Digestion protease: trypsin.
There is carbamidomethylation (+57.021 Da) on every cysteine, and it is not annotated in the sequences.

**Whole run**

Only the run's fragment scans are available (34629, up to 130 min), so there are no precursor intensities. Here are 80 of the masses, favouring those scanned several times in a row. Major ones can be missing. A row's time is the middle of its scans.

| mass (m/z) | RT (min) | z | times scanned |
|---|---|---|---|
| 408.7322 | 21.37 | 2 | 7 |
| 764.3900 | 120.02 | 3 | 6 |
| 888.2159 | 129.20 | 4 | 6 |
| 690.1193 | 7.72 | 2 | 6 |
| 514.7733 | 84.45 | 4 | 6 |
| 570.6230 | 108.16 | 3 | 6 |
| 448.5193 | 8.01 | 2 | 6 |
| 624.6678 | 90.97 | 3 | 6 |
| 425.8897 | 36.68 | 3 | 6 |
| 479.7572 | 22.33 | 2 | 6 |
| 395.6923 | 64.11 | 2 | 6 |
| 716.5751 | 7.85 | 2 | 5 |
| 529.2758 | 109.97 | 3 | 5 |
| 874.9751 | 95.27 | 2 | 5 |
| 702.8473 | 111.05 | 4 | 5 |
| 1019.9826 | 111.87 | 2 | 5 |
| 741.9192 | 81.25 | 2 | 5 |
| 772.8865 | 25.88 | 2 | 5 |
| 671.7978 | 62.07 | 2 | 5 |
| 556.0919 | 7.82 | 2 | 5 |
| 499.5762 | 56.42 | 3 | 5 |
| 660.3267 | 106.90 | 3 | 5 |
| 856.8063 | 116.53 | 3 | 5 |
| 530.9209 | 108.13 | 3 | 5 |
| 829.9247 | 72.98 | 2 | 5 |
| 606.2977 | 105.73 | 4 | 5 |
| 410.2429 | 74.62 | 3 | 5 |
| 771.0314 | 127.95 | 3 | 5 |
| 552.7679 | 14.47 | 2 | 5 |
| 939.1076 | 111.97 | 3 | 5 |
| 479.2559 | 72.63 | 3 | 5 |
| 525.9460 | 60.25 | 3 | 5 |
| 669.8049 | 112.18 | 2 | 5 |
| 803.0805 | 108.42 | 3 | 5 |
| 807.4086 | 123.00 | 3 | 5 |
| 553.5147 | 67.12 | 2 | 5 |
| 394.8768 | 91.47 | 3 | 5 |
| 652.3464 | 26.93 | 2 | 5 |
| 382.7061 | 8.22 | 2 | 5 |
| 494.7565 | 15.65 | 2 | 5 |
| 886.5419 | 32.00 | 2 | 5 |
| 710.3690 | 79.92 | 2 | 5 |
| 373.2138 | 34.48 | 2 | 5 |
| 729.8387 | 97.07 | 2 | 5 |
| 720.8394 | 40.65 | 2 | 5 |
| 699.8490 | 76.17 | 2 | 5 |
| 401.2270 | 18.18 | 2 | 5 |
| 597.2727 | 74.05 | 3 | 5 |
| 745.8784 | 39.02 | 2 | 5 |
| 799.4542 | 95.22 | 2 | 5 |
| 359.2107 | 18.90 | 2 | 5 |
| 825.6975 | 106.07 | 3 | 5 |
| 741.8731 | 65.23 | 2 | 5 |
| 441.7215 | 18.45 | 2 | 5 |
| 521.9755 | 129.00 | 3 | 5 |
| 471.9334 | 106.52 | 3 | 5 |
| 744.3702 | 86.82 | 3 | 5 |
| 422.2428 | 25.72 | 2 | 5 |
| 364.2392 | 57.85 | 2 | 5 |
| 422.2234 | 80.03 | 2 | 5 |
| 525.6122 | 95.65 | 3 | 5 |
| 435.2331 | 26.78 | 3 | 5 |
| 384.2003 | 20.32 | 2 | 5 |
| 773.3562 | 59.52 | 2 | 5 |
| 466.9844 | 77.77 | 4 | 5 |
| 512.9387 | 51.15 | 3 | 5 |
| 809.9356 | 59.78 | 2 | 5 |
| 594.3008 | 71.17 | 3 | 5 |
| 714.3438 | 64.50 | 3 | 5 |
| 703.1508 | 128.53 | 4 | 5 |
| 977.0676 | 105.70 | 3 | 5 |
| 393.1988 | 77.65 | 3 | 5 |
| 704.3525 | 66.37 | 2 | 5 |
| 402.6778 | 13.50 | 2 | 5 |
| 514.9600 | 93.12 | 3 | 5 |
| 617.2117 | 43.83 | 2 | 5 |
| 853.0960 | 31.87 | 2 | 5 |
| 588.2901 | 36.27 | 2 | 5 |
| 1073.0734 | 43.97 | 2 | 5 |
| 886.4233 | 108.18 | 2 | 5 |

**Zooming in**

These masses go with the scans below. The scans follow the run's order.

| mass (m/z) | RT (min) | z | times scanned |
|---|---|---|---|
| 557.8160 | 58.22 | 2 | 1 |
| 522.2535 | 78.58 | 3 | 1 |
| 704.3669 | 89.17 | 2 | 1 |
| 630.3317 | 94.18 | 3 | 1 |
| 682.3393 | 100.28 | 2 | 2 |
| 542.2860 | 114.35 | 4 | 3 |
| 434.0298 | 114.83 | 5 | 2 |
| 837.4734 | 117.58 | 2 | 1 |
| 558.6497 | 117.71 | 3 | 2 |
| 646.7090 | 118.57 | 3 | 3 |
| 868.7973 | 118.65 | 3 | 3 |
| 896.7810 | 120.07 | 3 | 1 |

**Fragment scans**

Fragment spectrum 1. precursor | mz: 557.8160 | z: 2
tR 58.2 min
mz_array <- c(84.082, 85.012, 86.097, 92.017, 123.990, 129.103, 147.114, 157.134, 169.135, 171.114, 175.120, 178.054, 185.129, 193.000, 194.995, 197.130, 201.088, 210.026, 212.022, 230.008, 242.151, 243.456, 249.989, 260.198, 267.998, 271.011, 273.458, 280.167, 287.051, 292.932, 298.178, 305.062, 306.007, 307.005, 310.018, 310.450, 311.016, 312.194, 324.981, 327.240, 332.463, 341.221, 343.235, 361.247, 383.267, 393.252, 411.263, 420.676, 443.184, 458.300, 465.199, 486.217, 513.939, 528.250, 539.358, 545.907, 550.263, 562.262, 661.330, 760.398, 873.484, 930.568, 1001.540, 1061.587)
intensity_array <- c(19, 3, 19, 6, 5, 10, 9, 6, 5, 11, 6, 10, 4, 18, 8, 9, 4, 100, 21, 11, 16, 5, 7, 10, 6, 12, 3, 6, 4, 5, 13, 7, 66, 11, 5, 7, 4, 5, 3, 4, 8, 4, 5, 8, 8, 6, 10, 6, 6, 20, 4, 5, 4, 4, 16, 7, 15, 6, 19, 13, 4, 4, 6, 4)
First choice: IGALVVTNGDR
P(correct): 90%
Alternatives: none
Peaks accounted for:
mz,ion
86.097,L/I immonium
171.114,b2
175.120,y1
242.151,b3
562.262,y5
661.330,y6
760.398,y7
873.484,y8
1001.540,y10

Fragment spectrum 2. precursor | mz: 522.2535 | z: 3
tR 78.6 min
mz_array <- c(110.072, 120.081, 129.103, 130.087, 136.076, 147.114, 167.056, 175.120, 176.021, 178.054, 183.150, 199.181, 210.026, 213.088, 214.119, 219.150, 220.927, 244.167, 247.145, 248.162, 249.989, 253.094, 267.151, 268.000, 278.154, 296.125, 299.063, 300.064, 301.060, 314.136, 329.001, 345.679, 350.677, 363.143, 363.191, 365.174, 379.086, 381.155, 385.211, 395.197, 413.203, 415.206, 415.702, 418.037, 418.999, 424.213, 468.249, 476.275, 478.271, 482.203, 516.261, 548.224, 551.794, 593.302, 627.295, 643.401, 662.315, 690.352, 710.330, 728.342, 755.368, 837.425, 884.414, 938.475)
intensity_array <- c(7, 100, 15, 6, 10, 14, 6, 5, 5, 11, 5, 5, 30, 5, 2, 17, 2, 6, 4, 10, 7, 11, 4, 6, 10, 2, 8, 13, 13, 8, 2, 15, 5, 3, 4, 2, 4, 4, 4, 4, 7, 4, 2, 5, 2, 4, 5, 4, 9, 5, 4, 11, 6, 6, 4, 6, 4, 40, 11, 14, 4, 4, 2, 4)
First choice: FVDHQTFPDTVMK
P(correct): 99%
Alternatives: none
Peaks accounted for:
mz,ion
110.072,H immonium
120.081,F immonium
129.103,y1-H2O
130.087,y1-NH3
147.114,y1
213.088,int. PD
219.150,a2
247.145,b2
253.094,int. DH
278.154,y2
296.125,int. PDT-H2O
314.136,int. PDT
345.679,y6²⁺
381.155,int. DHQ
413.203,int. PDTV
478.271,y4
482.203,int. DHQT
516.261,precursor-H2O³⁺
593.302,y5
627.295,b5
690.352,y6
710.330,b6-H2O
728.342,b6
837.425,y7
938.475,y8

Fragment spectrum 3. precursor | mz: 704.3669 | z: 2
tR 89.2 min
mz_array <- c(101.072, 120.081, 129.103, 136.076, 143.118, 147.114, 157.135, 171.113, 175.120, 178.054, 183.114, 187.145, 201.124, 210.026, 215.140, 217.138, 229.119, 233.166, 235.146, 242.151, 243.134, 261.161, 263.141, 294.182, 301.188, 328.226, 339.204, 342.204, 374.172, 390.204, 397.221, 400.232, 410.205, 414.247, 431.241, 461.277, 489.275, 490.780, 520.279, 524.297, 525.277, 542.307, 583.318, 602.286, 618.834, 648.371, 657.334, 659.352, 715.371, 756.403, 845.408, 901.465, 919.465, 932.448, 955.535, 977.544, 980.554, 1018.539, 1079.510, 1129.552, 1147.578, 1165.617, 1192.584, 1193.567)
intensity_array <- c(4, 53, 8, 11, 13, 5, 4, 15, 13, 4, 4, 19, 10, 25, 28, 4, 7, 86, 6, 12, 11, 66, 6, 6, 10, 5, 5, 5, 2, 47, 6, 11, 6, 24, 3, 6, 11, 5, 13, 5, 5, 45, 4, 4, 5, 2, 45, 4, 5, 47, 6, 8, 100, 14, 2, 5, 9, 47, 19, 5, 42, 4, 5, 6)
First choice: FLEVYVDQPAAR
P(correct): 99%
Alternatives: none
Peaks accounted for:
mz,ion
101.072,Q immonium
120.081,F immonium
136.076,Y immonium
175.120,y1
201.124,int. EV-CO
229.119,int. EV
233.166,a2
235.146,int. VY-CO
243.134,int. LE
261.161,b2
263.141,int. VY
342.204,int. LEV
390.204,b3
397.221,y4-NH3
414.247,y4
461.277,a4
489.275,b4
525.277,y5-NH3
542.307,y5
657.334,y6
756.403,y7
919.465,y8
1018.539,y9
1147.578,y10
Probably co-isolated: TLIFSADEVAANR, 2+, precursor 703.87. Ions: b2 215.140, b3 328.226, y4 431.241, y6 659.352, y9 932.448, y10 1079.510

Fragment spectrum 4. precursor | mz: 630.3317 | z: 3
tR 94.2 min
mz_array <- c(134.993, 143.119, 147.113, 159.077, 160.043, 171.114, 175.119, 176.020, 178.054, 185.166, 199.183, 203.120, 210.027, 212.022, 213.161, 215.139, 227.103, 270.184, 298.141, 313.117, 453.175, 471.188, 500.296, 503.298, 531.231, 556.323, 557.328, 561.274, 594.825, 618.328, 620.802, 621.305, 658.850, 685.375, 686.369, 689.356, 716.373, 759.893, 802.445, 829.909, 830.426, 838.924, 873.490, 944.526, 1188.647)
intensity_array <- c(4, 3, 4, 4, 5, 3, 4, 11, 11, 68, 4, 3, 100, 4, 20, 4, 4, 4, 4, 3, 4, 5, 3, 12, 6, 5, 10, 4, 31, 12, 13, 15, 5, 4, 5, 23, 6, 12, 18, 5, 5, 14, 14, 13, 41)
First choice: VIGTSN(+0.98)GAPFAAIADEARK
P(correct): 98%
Alternatives: none
Peaks accounted for:
mz,ion
143.119,int. IG-CO
147.113,y1
159.077,int. GT
171.114,int. IG
185.166,a2
213.161,b2
270.184,b3
503.298,y4
594.825,y11²⁺
618.328,y5
658.850,y13²⁺
689.356,y6
716.373,y14²⁺
759.893,y15²⁺
802.445,y7
829.909,y17-H2O²⁺
830.426,y17-NH3²⁺
838.924,y17²⁺
873.490,y8
944.526,y9
1188.647,y11

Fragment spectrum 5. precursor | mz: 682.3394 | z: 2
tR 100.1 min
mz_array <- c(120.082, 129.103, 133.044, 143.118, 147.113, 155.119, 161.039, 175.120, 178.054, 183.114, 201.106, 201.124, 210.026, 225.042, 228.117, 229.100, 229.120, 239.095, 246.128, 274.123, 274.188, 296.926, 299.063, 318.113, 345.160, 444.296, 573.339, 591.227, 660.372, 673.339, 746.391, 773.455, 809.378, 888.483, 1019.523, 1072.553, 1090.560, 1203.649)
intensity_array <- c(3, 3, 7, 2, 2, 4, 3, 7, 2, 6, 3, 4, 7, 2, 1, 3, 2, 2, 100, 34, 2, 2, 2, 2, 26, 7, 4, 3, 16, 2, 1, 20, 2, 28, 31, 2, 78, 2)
First choice: CIAMDISEGLVR
P(correct): 99%
Alternatives: none
Peaks accounted for:
mz,ion
133.044,a1
175.120,y1
183.114,int. IS-H2O
201.124,int. IS
229.120,int. DI
246.128,a2
274.123,b2
274.188,y2
318.113,int. AMD
345.160,b3
444.296,y4
573.339,y5
591.227,b5
660.372,y6
673.339,precursor-H2O²⁺
773.455,y7
888.483,y8
1019.523,y9
1072.553,y10-H2O
1090.560,y10
1203.649,y11

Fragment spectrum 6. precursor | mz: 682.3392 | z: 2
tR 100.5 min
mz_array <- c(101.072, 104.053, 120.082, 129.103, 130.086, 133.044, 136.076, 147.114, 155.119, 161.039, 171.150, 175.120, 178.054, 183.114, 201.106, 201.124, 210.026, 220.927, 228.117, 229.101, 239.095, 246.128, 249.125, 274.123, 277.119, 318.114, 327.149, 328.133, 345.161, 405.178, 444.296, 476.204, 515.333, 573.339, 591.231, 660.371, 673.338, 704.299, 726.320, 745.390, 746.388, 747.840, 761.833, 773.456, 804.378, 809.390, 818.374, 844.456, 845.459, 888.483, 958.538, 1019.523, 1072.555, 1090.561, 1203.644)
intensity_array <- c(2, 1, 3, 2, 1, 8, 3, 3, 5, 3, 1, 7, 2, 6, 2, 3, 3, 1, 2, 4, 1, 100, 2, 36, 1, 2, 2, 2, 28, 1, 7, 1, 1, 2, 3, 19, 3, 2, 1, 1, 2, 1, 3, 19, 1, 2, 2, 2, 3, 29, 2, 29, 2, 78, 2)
The same precursor as scan 5 and at about the same time. Shared peaks include that scan's y4, y5, y6, y7, y8, y9, y10 and y11.
First choice: CIAMDISEGLVR
P(correct): 99%
Alternatives: none
Peaks accounted for:
mz,ion
104.053,M immonium
133.044,a1
175.120,y1
183.114,int. IS-H2O
201.124,int. IS
246.128,a2
274.123,b2
318.114,int. AMD
327.149,b3-H2O
345.161,b3
444.296,y4
476.204,b4
573.339,y5
591.231,b5
660.371,y6
673.338,precursor-H2O²⁺
773.456,y7
888.483,y8
1019.523,y9
1072.555,y10-H2O
1090.561,y10
1203.644,y11

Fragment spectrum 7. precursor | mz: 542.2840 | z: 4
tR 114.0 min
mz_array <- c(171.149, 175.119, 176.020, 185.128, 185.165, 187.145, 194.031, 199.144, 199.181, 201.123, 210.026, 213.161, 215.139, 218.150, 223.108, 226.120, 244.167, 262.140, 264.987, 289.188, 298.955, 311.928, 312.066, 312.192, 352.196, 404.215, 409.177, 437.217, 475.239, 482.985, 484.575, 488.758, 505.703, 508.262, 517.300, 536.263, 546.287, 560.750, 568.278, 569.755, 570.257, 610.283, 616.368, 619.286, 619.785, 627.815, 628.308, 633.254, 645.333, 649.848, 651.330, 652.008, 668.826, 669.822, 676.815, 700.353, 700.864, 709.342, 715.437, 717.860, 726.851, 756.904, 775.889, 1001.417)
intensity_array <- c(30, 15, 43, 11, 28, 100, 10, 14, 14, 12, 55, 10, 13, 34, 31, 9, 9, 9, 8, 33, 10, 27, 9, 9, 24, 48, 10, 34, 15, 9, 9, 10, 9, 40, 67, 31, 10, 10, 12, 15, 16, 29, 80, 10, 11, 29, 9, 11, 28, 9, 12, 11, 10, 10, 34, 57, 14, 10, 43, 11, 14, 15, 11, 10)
First choice: TLHTDEGAHFDKVVVLDAAK
P(correct): 99%
Alternatives: none
Peaks accounted for:
mz,ion
187.145,a2
201.123,y2-NH3
215.139,b2
218.150,y2
289.188,y3
352.196,b3
404.215,y4
484.575,b13³⁺
517.300,y5
568.278,b5
616.368,y6
651.330,y18³⁺
676.815,b12²⁺
715.437,y7
775.889,b14²⁺

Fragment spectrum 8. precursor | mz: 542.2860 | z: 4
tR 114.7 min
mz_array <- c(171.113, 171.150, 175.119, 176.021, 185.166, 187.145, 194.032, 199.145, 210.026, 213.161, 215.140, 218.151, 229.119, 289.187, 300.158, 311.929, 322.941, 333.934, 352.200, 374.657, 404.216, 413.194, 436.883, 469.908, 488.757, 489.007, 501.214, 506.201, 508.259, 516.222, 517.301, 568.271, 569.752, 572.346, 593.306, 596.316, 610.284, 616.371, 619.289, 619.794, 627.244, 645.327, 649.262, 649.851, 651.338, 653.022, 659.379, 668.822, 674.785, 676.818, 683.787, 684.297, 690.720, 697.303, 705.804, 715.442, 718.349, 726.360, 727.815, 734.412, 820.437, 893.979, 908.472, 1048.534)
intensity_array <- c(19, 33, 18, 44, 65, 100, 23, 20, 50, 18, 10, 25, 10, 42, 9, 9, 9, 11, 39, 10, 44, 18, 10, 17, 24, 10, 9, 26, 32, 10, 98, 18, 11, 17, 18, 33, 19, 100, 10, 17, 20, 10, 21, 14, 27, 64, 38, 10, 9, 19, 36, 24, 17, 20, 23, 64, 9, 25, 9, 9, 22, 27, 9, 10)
Same precursor as scan 7. Shared peaks include scan 7's b12²⁺, y2, y3, y4, y5, y6, y7 and y18³⁺.
First choice: TLHTDEGAHFDKVVVLDAAK
P(correct): 99%
Alternatives: none
Peaks accounted for:
mz,ion
187.145,a2
215.140,b2
218.151,y2
289.187,y3
300.158,int. LDA
352.200,b3
404.216,y4
413.194,b8²⁺
488.757,y18⁴⁺
489.007,y18⁴⁺ isotope
517.301,y5
568.271,b5
616.371,y6
651.338,y18³⁺
676.818,b12²⁺
715.442,y7
726.360,b13²⁺

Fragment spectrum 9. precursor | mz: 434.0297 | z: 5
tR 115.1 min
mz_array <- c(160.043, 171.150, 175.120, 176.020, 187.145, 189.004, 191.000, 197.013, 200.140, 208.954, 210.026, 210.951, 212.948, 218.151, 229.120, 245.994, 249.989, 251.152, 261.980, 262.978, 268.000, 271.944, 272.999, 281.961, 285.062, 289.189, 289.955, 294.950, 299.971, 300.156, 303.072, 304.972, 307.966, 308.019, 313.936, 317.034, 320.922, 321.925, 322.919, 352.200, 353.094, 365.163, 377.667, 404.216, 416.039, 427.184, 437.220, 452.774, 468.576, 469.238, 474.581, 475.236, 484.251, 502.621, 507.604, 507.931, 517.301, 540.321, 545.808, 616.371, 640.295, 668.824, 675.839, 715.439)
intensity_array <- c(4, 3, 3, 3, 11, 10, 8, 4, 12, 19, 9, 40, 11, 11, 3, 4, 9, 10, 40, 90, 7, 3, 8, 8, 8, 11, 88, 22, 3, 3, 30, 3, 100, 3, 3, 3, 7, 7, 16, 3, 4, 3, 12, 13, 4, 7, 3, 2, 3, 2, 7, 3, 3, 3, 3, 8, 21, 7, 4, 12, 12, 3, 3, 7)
Same neutral mass as scan 8, in a different charge state and at about the same time. Recurring here: scan 8's b3, y2, y3, y4, y5, y6 and y7.
First choice: TLHTDEGAHFDKVVVLDAAK
P(correct): 90%
Alternatives: none
Peaks accounted for:
mz,ion
187.145,a2
200.140,y2-H2O
218.151,y2
289.189,y3
352.200,b3
404.216,y4
517.301,y5
616.371,y6
715.439,y7

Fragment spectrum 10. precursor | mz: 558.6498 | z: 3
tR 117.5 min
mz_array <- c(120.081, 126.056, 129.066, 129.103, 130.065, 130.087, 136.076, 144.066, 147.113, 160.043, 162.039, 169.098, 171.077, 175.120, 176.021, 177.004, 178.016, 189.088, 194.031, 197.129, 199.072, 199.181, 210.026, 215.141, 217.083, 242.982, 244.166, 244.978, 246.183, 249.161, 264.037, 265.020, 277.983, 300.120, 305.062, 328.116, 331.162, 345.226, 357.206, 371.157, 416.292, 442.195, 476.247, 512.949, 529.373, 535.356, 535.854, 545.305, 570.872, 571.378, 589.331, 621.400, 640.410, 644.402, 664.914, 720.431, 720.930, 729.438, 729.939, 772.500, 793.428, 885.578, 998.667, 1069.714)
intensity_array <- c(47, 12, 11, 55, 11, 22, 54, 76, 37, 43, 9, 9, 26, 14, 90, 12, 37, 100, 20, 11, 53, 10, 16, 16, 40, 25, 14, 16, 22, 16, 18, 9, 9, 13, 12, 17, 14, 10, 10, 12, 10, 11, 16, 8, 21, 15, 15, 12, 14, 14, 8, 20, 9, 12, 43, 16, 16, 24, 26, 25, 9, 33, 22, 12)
First choice: DTESTAAILKDIGLVK
P(correct): 99%
Alternatives: none
Peaks accounted for:
mz,ion
129.103,y1-H2O
130.087,y1-NH3
147.113,y1
189.088,a2
199.072,b2-H2O
217.083,b2
246.183,y2
328.116,b3-H2O
331.162,int. STAA
416.292,y4
529.373,y5
535.356,y10²⁺
535.854,y10²⁺ isotope
570.872,y11²⁺
571.378,y11²⁺ isotope
621.400,y12²⁺
644.402,y6
664.914,y13²⁺
720.431,y14-H2O²⁺
720.930,y14-NH3²⁺
729.438,y14²⁺
729.939,y14²⁺ isotope
772.500,y7
885.578,y8
998.667,y9
1069.714,y10

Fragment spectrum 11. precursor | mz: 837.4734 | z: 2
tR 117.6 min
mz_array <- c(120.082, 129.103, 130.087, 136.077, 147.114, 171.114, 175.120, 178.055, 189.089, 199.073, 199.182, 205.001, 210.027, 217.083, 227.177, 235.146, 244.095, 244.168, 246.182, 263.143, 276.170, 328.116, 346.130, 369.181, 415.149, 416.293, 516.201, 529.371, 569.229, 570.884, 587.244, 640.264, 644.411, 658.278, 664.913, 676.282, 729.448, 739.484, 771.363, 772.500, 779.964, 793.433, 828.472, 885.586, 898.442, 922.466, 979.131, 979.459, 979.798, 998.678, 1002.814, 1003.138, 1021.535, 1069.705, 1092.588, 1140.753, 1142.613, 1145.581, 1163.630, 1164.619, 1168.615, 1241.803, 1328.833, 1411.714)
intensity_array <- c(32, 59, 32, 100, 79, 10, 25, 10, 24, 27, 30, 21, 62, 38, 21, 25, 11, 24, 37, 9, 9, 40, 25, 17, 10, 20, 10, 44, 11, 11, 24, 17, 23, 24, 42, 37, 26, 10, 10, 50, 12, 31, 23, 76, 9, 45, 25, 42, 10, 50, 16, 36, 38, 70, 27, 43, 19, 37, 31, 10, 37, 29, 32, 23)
Same neutral mass as scan 10, in a different charge state and at about the same time. Shared peaks include that scan's y6, y7, y8, y9, y10, y11²⁺, y13²⁺ and y14²⁺.
First choice: DTESTAAILKDIGLVK
P(correct): 99%
Alternatives: none
Peaks accounted for:
mz,ion
129.103,y1-H2O
130.087,y1-NH3
147.114,y1
171.114,int. IG
189.089,a2
199.073,b2-H2O
199.182,int. IL-CO
217.083,b2
227.177,int. IL
246.182,y2
328.116,b3-H2O
346.130,b3
415.149,b4-H2O
416.293,y4
516.201,b5-H2O
529.371,y5
570.884,y11²⁺
587.244,b6-H2O
644.411,y6
658.278,b7-H2O
664.913,y13²⁺
676.282,b7
729.448,y14²⁺
771.363,b8-H2O
772.500,y7
779.964,y15²⁺
828.472,precursor-H2O²⁺
885.586,y8
998.678,y9
1069.705,y10
1140.753,y11
1145.581,b11
1241.803,y12
1328.833,y13
1411.714,b14-NH3
Probably co-isolated: VYDQFVEGFIAETR, 2+, precursor 837.41. Ions: y1 175.120, b2 263.143, y2 276.170, y7 793.433, y8 922.466, y9 1021.535, y10 1168.615

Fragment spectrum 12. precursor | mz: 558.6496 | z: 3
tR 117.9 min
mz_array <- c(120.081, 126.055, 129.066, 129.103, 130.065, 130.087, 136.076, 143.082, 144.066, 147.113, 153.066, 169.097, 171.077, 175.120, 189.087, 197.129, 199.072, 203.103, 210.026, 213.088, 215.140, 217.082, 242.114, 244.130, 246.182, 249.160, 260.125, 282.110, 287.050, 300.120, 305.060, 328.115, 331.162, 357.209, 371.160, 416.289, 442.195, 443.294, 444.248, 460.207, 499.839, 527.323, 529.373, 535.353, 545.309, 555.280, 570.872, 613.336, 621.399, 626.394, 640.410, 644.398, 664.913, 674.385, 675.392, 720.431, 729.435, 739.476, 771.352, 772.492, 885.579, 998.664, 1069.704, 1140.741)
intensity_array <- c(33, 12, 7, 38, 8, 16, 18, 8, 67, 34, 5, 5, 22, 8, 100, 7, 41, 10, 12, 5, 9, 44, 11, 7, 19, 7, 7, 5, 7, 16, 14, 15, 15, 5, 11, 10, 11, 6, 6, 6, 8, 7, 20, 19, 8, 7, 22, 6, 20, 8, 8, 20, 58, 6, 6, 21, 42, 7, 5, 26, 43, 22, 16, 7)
The same precursor as scan 10 and at about the same time. The peaks in common include scan 10's y8, y9, y10, y10²⁺, y11²⁺, y12²⁺, y13²⁺ and y14²⁺.
First choice: DTESTAAILKDIGLVK
P(correct): 99%
Alternatives: none
Peaks accounted for:
mz,ion
129.103,y1-H2O
130.087,y1-NH3
143.082,int. AA
147.113,y1
189.087,a2
199.072,b2-H2O
217.082,b2
242.114,int. STA-H2O
244.130,int. KD
246.182,y2
260.125,int. STA
328.115,b3-H2O
331.162,int. STAA
416.289,y4
443.294,y8²⁺
499.839,y9²⁺
529.373,y5
535.353,y10²⁺
570.872,y11²⁺
621.399,y12²⁺
626.394,y6-H2O
644.398,y6
664.913,y13²⁺
720.431,y14-H2O²⁺
729.435,y14²⁺
771.352,b8-H2O
772.492,y7
885.579,y8
998.664,y9
1069.704,y10
1140.741,y11

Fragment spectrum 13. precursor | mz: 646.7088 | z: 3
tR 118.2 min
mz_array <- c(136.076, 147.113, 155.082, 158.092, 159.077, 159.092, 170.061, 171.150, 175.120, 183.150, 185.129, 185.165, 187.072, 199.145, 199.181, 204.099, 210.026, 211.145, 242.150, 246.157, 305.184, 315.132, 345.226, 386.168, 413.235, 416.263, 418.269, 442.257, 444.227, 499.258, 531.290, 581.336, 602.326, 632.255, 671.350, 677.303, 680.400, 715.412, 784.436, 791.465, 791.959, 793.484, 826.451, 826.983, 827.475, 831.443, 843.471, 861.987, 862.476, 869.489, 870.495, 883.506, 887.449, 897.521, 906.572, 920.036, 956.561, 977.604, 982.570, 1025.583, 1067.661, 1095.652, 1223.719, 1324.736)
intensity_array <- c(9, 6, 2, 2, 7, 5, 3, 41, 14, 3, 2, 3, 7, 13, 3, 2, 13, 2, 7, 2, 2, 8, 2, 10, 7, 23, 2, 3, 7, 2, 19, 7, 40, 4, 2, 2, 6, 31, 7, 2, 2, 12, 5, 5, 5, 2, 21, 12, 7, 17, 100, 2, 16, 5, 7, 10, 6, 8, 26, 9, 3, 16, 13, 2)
First choice: VVSANRLELLQIADAVAR
P(correct): 99%
Alternatives: none
Peaks accounted for:
mz,ion
158.092,y1-NH3
159.077,int. SA
171.150,a2
175.120,y1
185.129,int. IA
187.072,int. AD
199.145,b2
242.150,int. LQ
246.157,y2
345.226,y3
413.235,y8-H2O²⁺
416.263,y4
531.290,y5
602.326,y6
715.412,y7
791.465,y14²⁺
826.451,y8-NH3
826.983,y15²⁺
843.471,y8
861.987,y16-NH3²⁺
869.489,b8
870.495,y16²⁺
920.036,y17²⁺
956.561,y9
982.570,b9
1067.661,a10
1095.652,b10
1223.719,b11

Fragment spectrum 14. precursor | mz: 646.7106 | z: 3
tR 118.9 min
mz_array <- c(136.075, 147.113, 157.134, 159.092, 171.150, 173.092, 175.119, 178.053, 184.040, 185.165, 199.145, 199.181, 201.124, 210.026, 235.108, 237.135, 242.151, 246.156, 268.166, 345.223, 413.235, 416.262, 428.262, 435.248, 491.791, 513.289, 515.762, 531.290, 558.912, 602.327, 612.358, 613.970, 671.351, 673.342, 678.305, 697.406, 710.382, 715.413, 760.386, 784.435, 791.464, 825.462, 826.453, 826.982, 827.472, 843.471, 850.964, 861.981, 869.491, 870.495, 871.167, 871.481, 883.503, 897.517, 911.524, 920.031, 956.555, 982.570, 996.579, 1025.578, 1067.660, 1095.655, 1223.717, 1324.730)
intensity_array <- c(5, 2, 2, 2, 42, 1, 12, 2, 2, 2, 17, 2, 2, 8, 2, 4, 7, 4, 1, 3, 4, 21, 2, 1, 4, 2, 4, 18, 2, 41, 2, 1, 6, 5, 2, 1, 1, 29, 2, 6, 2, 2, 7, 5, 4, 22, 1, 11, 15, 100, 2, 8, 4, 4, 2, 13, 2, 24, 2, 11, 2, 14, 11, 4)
The same precursor as scan 13. Shared peaks include that scan's y6, y7, y8, y9, y14²⁺, y15²⁺, y16²⁺ and y17²⁺.
First choice: VVSANRLELLQIADAVAR
P(correct): 99%
Alternatives: none
Peaks accounted for:
mz,ion
171.150,a2
175.119,y1
199.145,b2
242.151,int. LQ
246.156,y2
268.166,b3-H2O
345.223,y3
413.235,y8-H2O²⁺
416.262,y4
435.248,b8²⁺
491.791,b9²⁺
531.290,y5
602.327,y6
612.358,b11²⁺
697.406,y7-H2O
715.413,y7
791.464,y14²⁺
825.462,y8-H2O
826.453,y8-NH3
826.982,y15²⁺
843.471,y8
861.981,y16-NH3²⁺
869.491,b8
870.495,y16²⁺
911.524,y17-NH3²⁺
920.031,y17²⁺
956.555,y9
982.570,b9
1067.660,a10
1095.655,b10
1223.717,b11

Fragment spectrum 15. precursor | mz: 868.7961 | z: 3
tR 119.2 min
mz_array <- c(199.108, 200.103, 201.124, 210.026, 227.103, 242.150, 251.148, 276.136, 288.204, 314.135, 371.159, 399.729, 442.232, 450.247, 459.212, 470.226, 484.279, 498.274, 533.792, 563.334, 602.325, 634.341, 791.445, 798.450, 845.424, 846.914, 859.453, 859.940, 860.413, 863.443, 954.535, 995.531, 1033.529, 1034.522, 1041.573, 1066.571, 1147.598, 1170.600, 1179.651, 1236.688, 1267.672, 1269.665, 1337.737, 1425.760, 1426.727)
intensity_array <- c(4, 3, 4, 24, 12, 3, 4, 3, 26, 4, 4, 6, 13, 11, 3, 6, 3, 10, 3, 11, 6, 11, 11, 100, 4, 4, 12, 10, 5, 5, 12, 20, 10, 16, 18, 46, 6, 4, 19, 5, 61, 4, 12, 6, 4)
First choice: AQIHILDGFAIGTPESGVPVQADIR
P(correct): 99%
Alternatives: none
Peaks accounted for:
mz,ion
199.108,int. TP
200.103,b2
227.103,int. PE
242.150,int. QI
276.136,int. GFA
288.204,y2
314.135,int. PES
371.159,int. PESG
399.729,y7²⁺
450.247,b4
470.226,int. PESGV
498.274,b9²⁺
533.792,b10²⁺
563.334,b5
602.325,y5
634.341,y12²⁺
791.445,b7
798.450,y7
845.424,b17-H2O²⁺
954.535,y9
995.531,b9
1041.573,y10
1066.571,b10
1170.600,y11
1179.651,b11
1236.688,b12
1267.672,y12
1337.737,b13
1425.760,y14

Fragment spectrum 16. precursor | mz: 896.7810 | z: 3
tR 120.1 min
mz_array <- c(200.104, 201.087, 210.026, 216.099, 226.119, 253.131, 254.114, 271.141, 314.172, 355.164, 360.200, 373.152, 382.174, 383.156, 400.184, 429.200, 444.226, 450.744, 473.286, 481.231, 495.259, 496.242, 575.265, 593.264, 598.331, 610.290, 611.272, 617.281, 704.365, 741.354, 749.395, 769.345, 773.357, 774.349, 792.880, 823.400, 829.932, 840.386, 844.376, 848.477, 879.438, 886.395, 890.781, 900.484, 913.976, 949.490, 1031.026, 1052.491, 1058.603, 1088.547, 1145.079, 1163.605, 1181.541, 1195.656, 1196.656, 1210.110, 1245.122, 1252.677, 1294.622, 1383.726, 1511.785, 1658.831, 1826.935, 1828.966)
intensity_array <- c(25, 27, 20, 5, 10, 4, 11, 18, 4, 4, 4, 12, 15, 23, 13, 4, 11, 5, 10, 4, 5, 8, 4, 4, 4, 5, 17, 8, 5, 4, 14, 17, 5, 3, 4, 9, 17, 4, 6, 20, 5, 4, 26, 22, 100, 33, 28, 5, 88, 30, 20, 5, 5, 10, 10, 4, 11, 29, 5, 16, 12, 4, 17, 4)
First choice: QAAELDYAPAFQMGHPIVFELANR
P(correct): 99%
Alternatives: none
Peaks accounted for:
mz,ion
200.104,b2
201.087,int. AE
253.131,b3-H2O
254.114,b3-NH3
271.141,b3
314.172,int. AEL
360.200,y3
382.174,b4-H2O
383.156,b4-NH3
400.184,b4
429.200,int. AELD
444.226,int. PAFQ
473.286,y4
495.259,b5-H2O
496.242,b5-NH3
575.265,int. PAFQM
598.331,y10²⁺
610.290,b6-H2O
611.272,b6-NH3
749.395,y6
773.357,b7-H2O
829.932,y14²⁺
844.376,b8-H2O
848.477,y7
890.781,precursor-H2O³⁺
913.976,y16²⁺
949.490,y17²⁺
1031.026,y18²⁺
1058.603,y9
1088.547,y19²⁺
1145.079,y20²⁺
1195.656,y10
1196.656,y10 isotope
1245.122,y22²⁺
1252.677,y11
1383.726,y12
1511.785,y13
1658.831,y14
1826.935,y16

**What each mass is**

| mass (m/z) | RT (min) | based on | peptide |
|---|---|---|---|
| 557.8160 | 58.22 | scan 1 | IGALVVTNGDR |
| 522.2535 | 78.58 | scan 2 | FVDHQTFPDTVMK |
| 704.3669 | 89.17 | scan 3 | FLEVYVDQPAAR |
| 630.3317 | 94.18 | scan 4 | VIGTSN(+0.98)GAPFAAIADEARK |
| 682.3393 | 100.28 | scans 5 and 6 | CIAMDISEGLVR |
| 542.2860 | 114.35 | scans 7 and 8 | TLHTDEGAHFDKVVVLDAAK |
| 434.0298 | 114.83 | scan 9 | TLHTDEGAHFDKVVVLDAAK |
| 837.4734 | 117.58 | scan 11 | DTESTAAILKDIGLVK |
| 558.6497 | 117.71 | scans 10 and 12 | DTESTAAILKDIGLVK |
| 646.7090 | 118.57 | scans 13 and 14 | VVSANRLELLQIADAVAR |
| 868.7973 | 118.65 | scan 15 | AQIHILDGFAIGTPESGVPVQADIR |
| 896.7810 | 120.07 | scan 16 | QAAELDYAPAFQMGHPIVFELANR |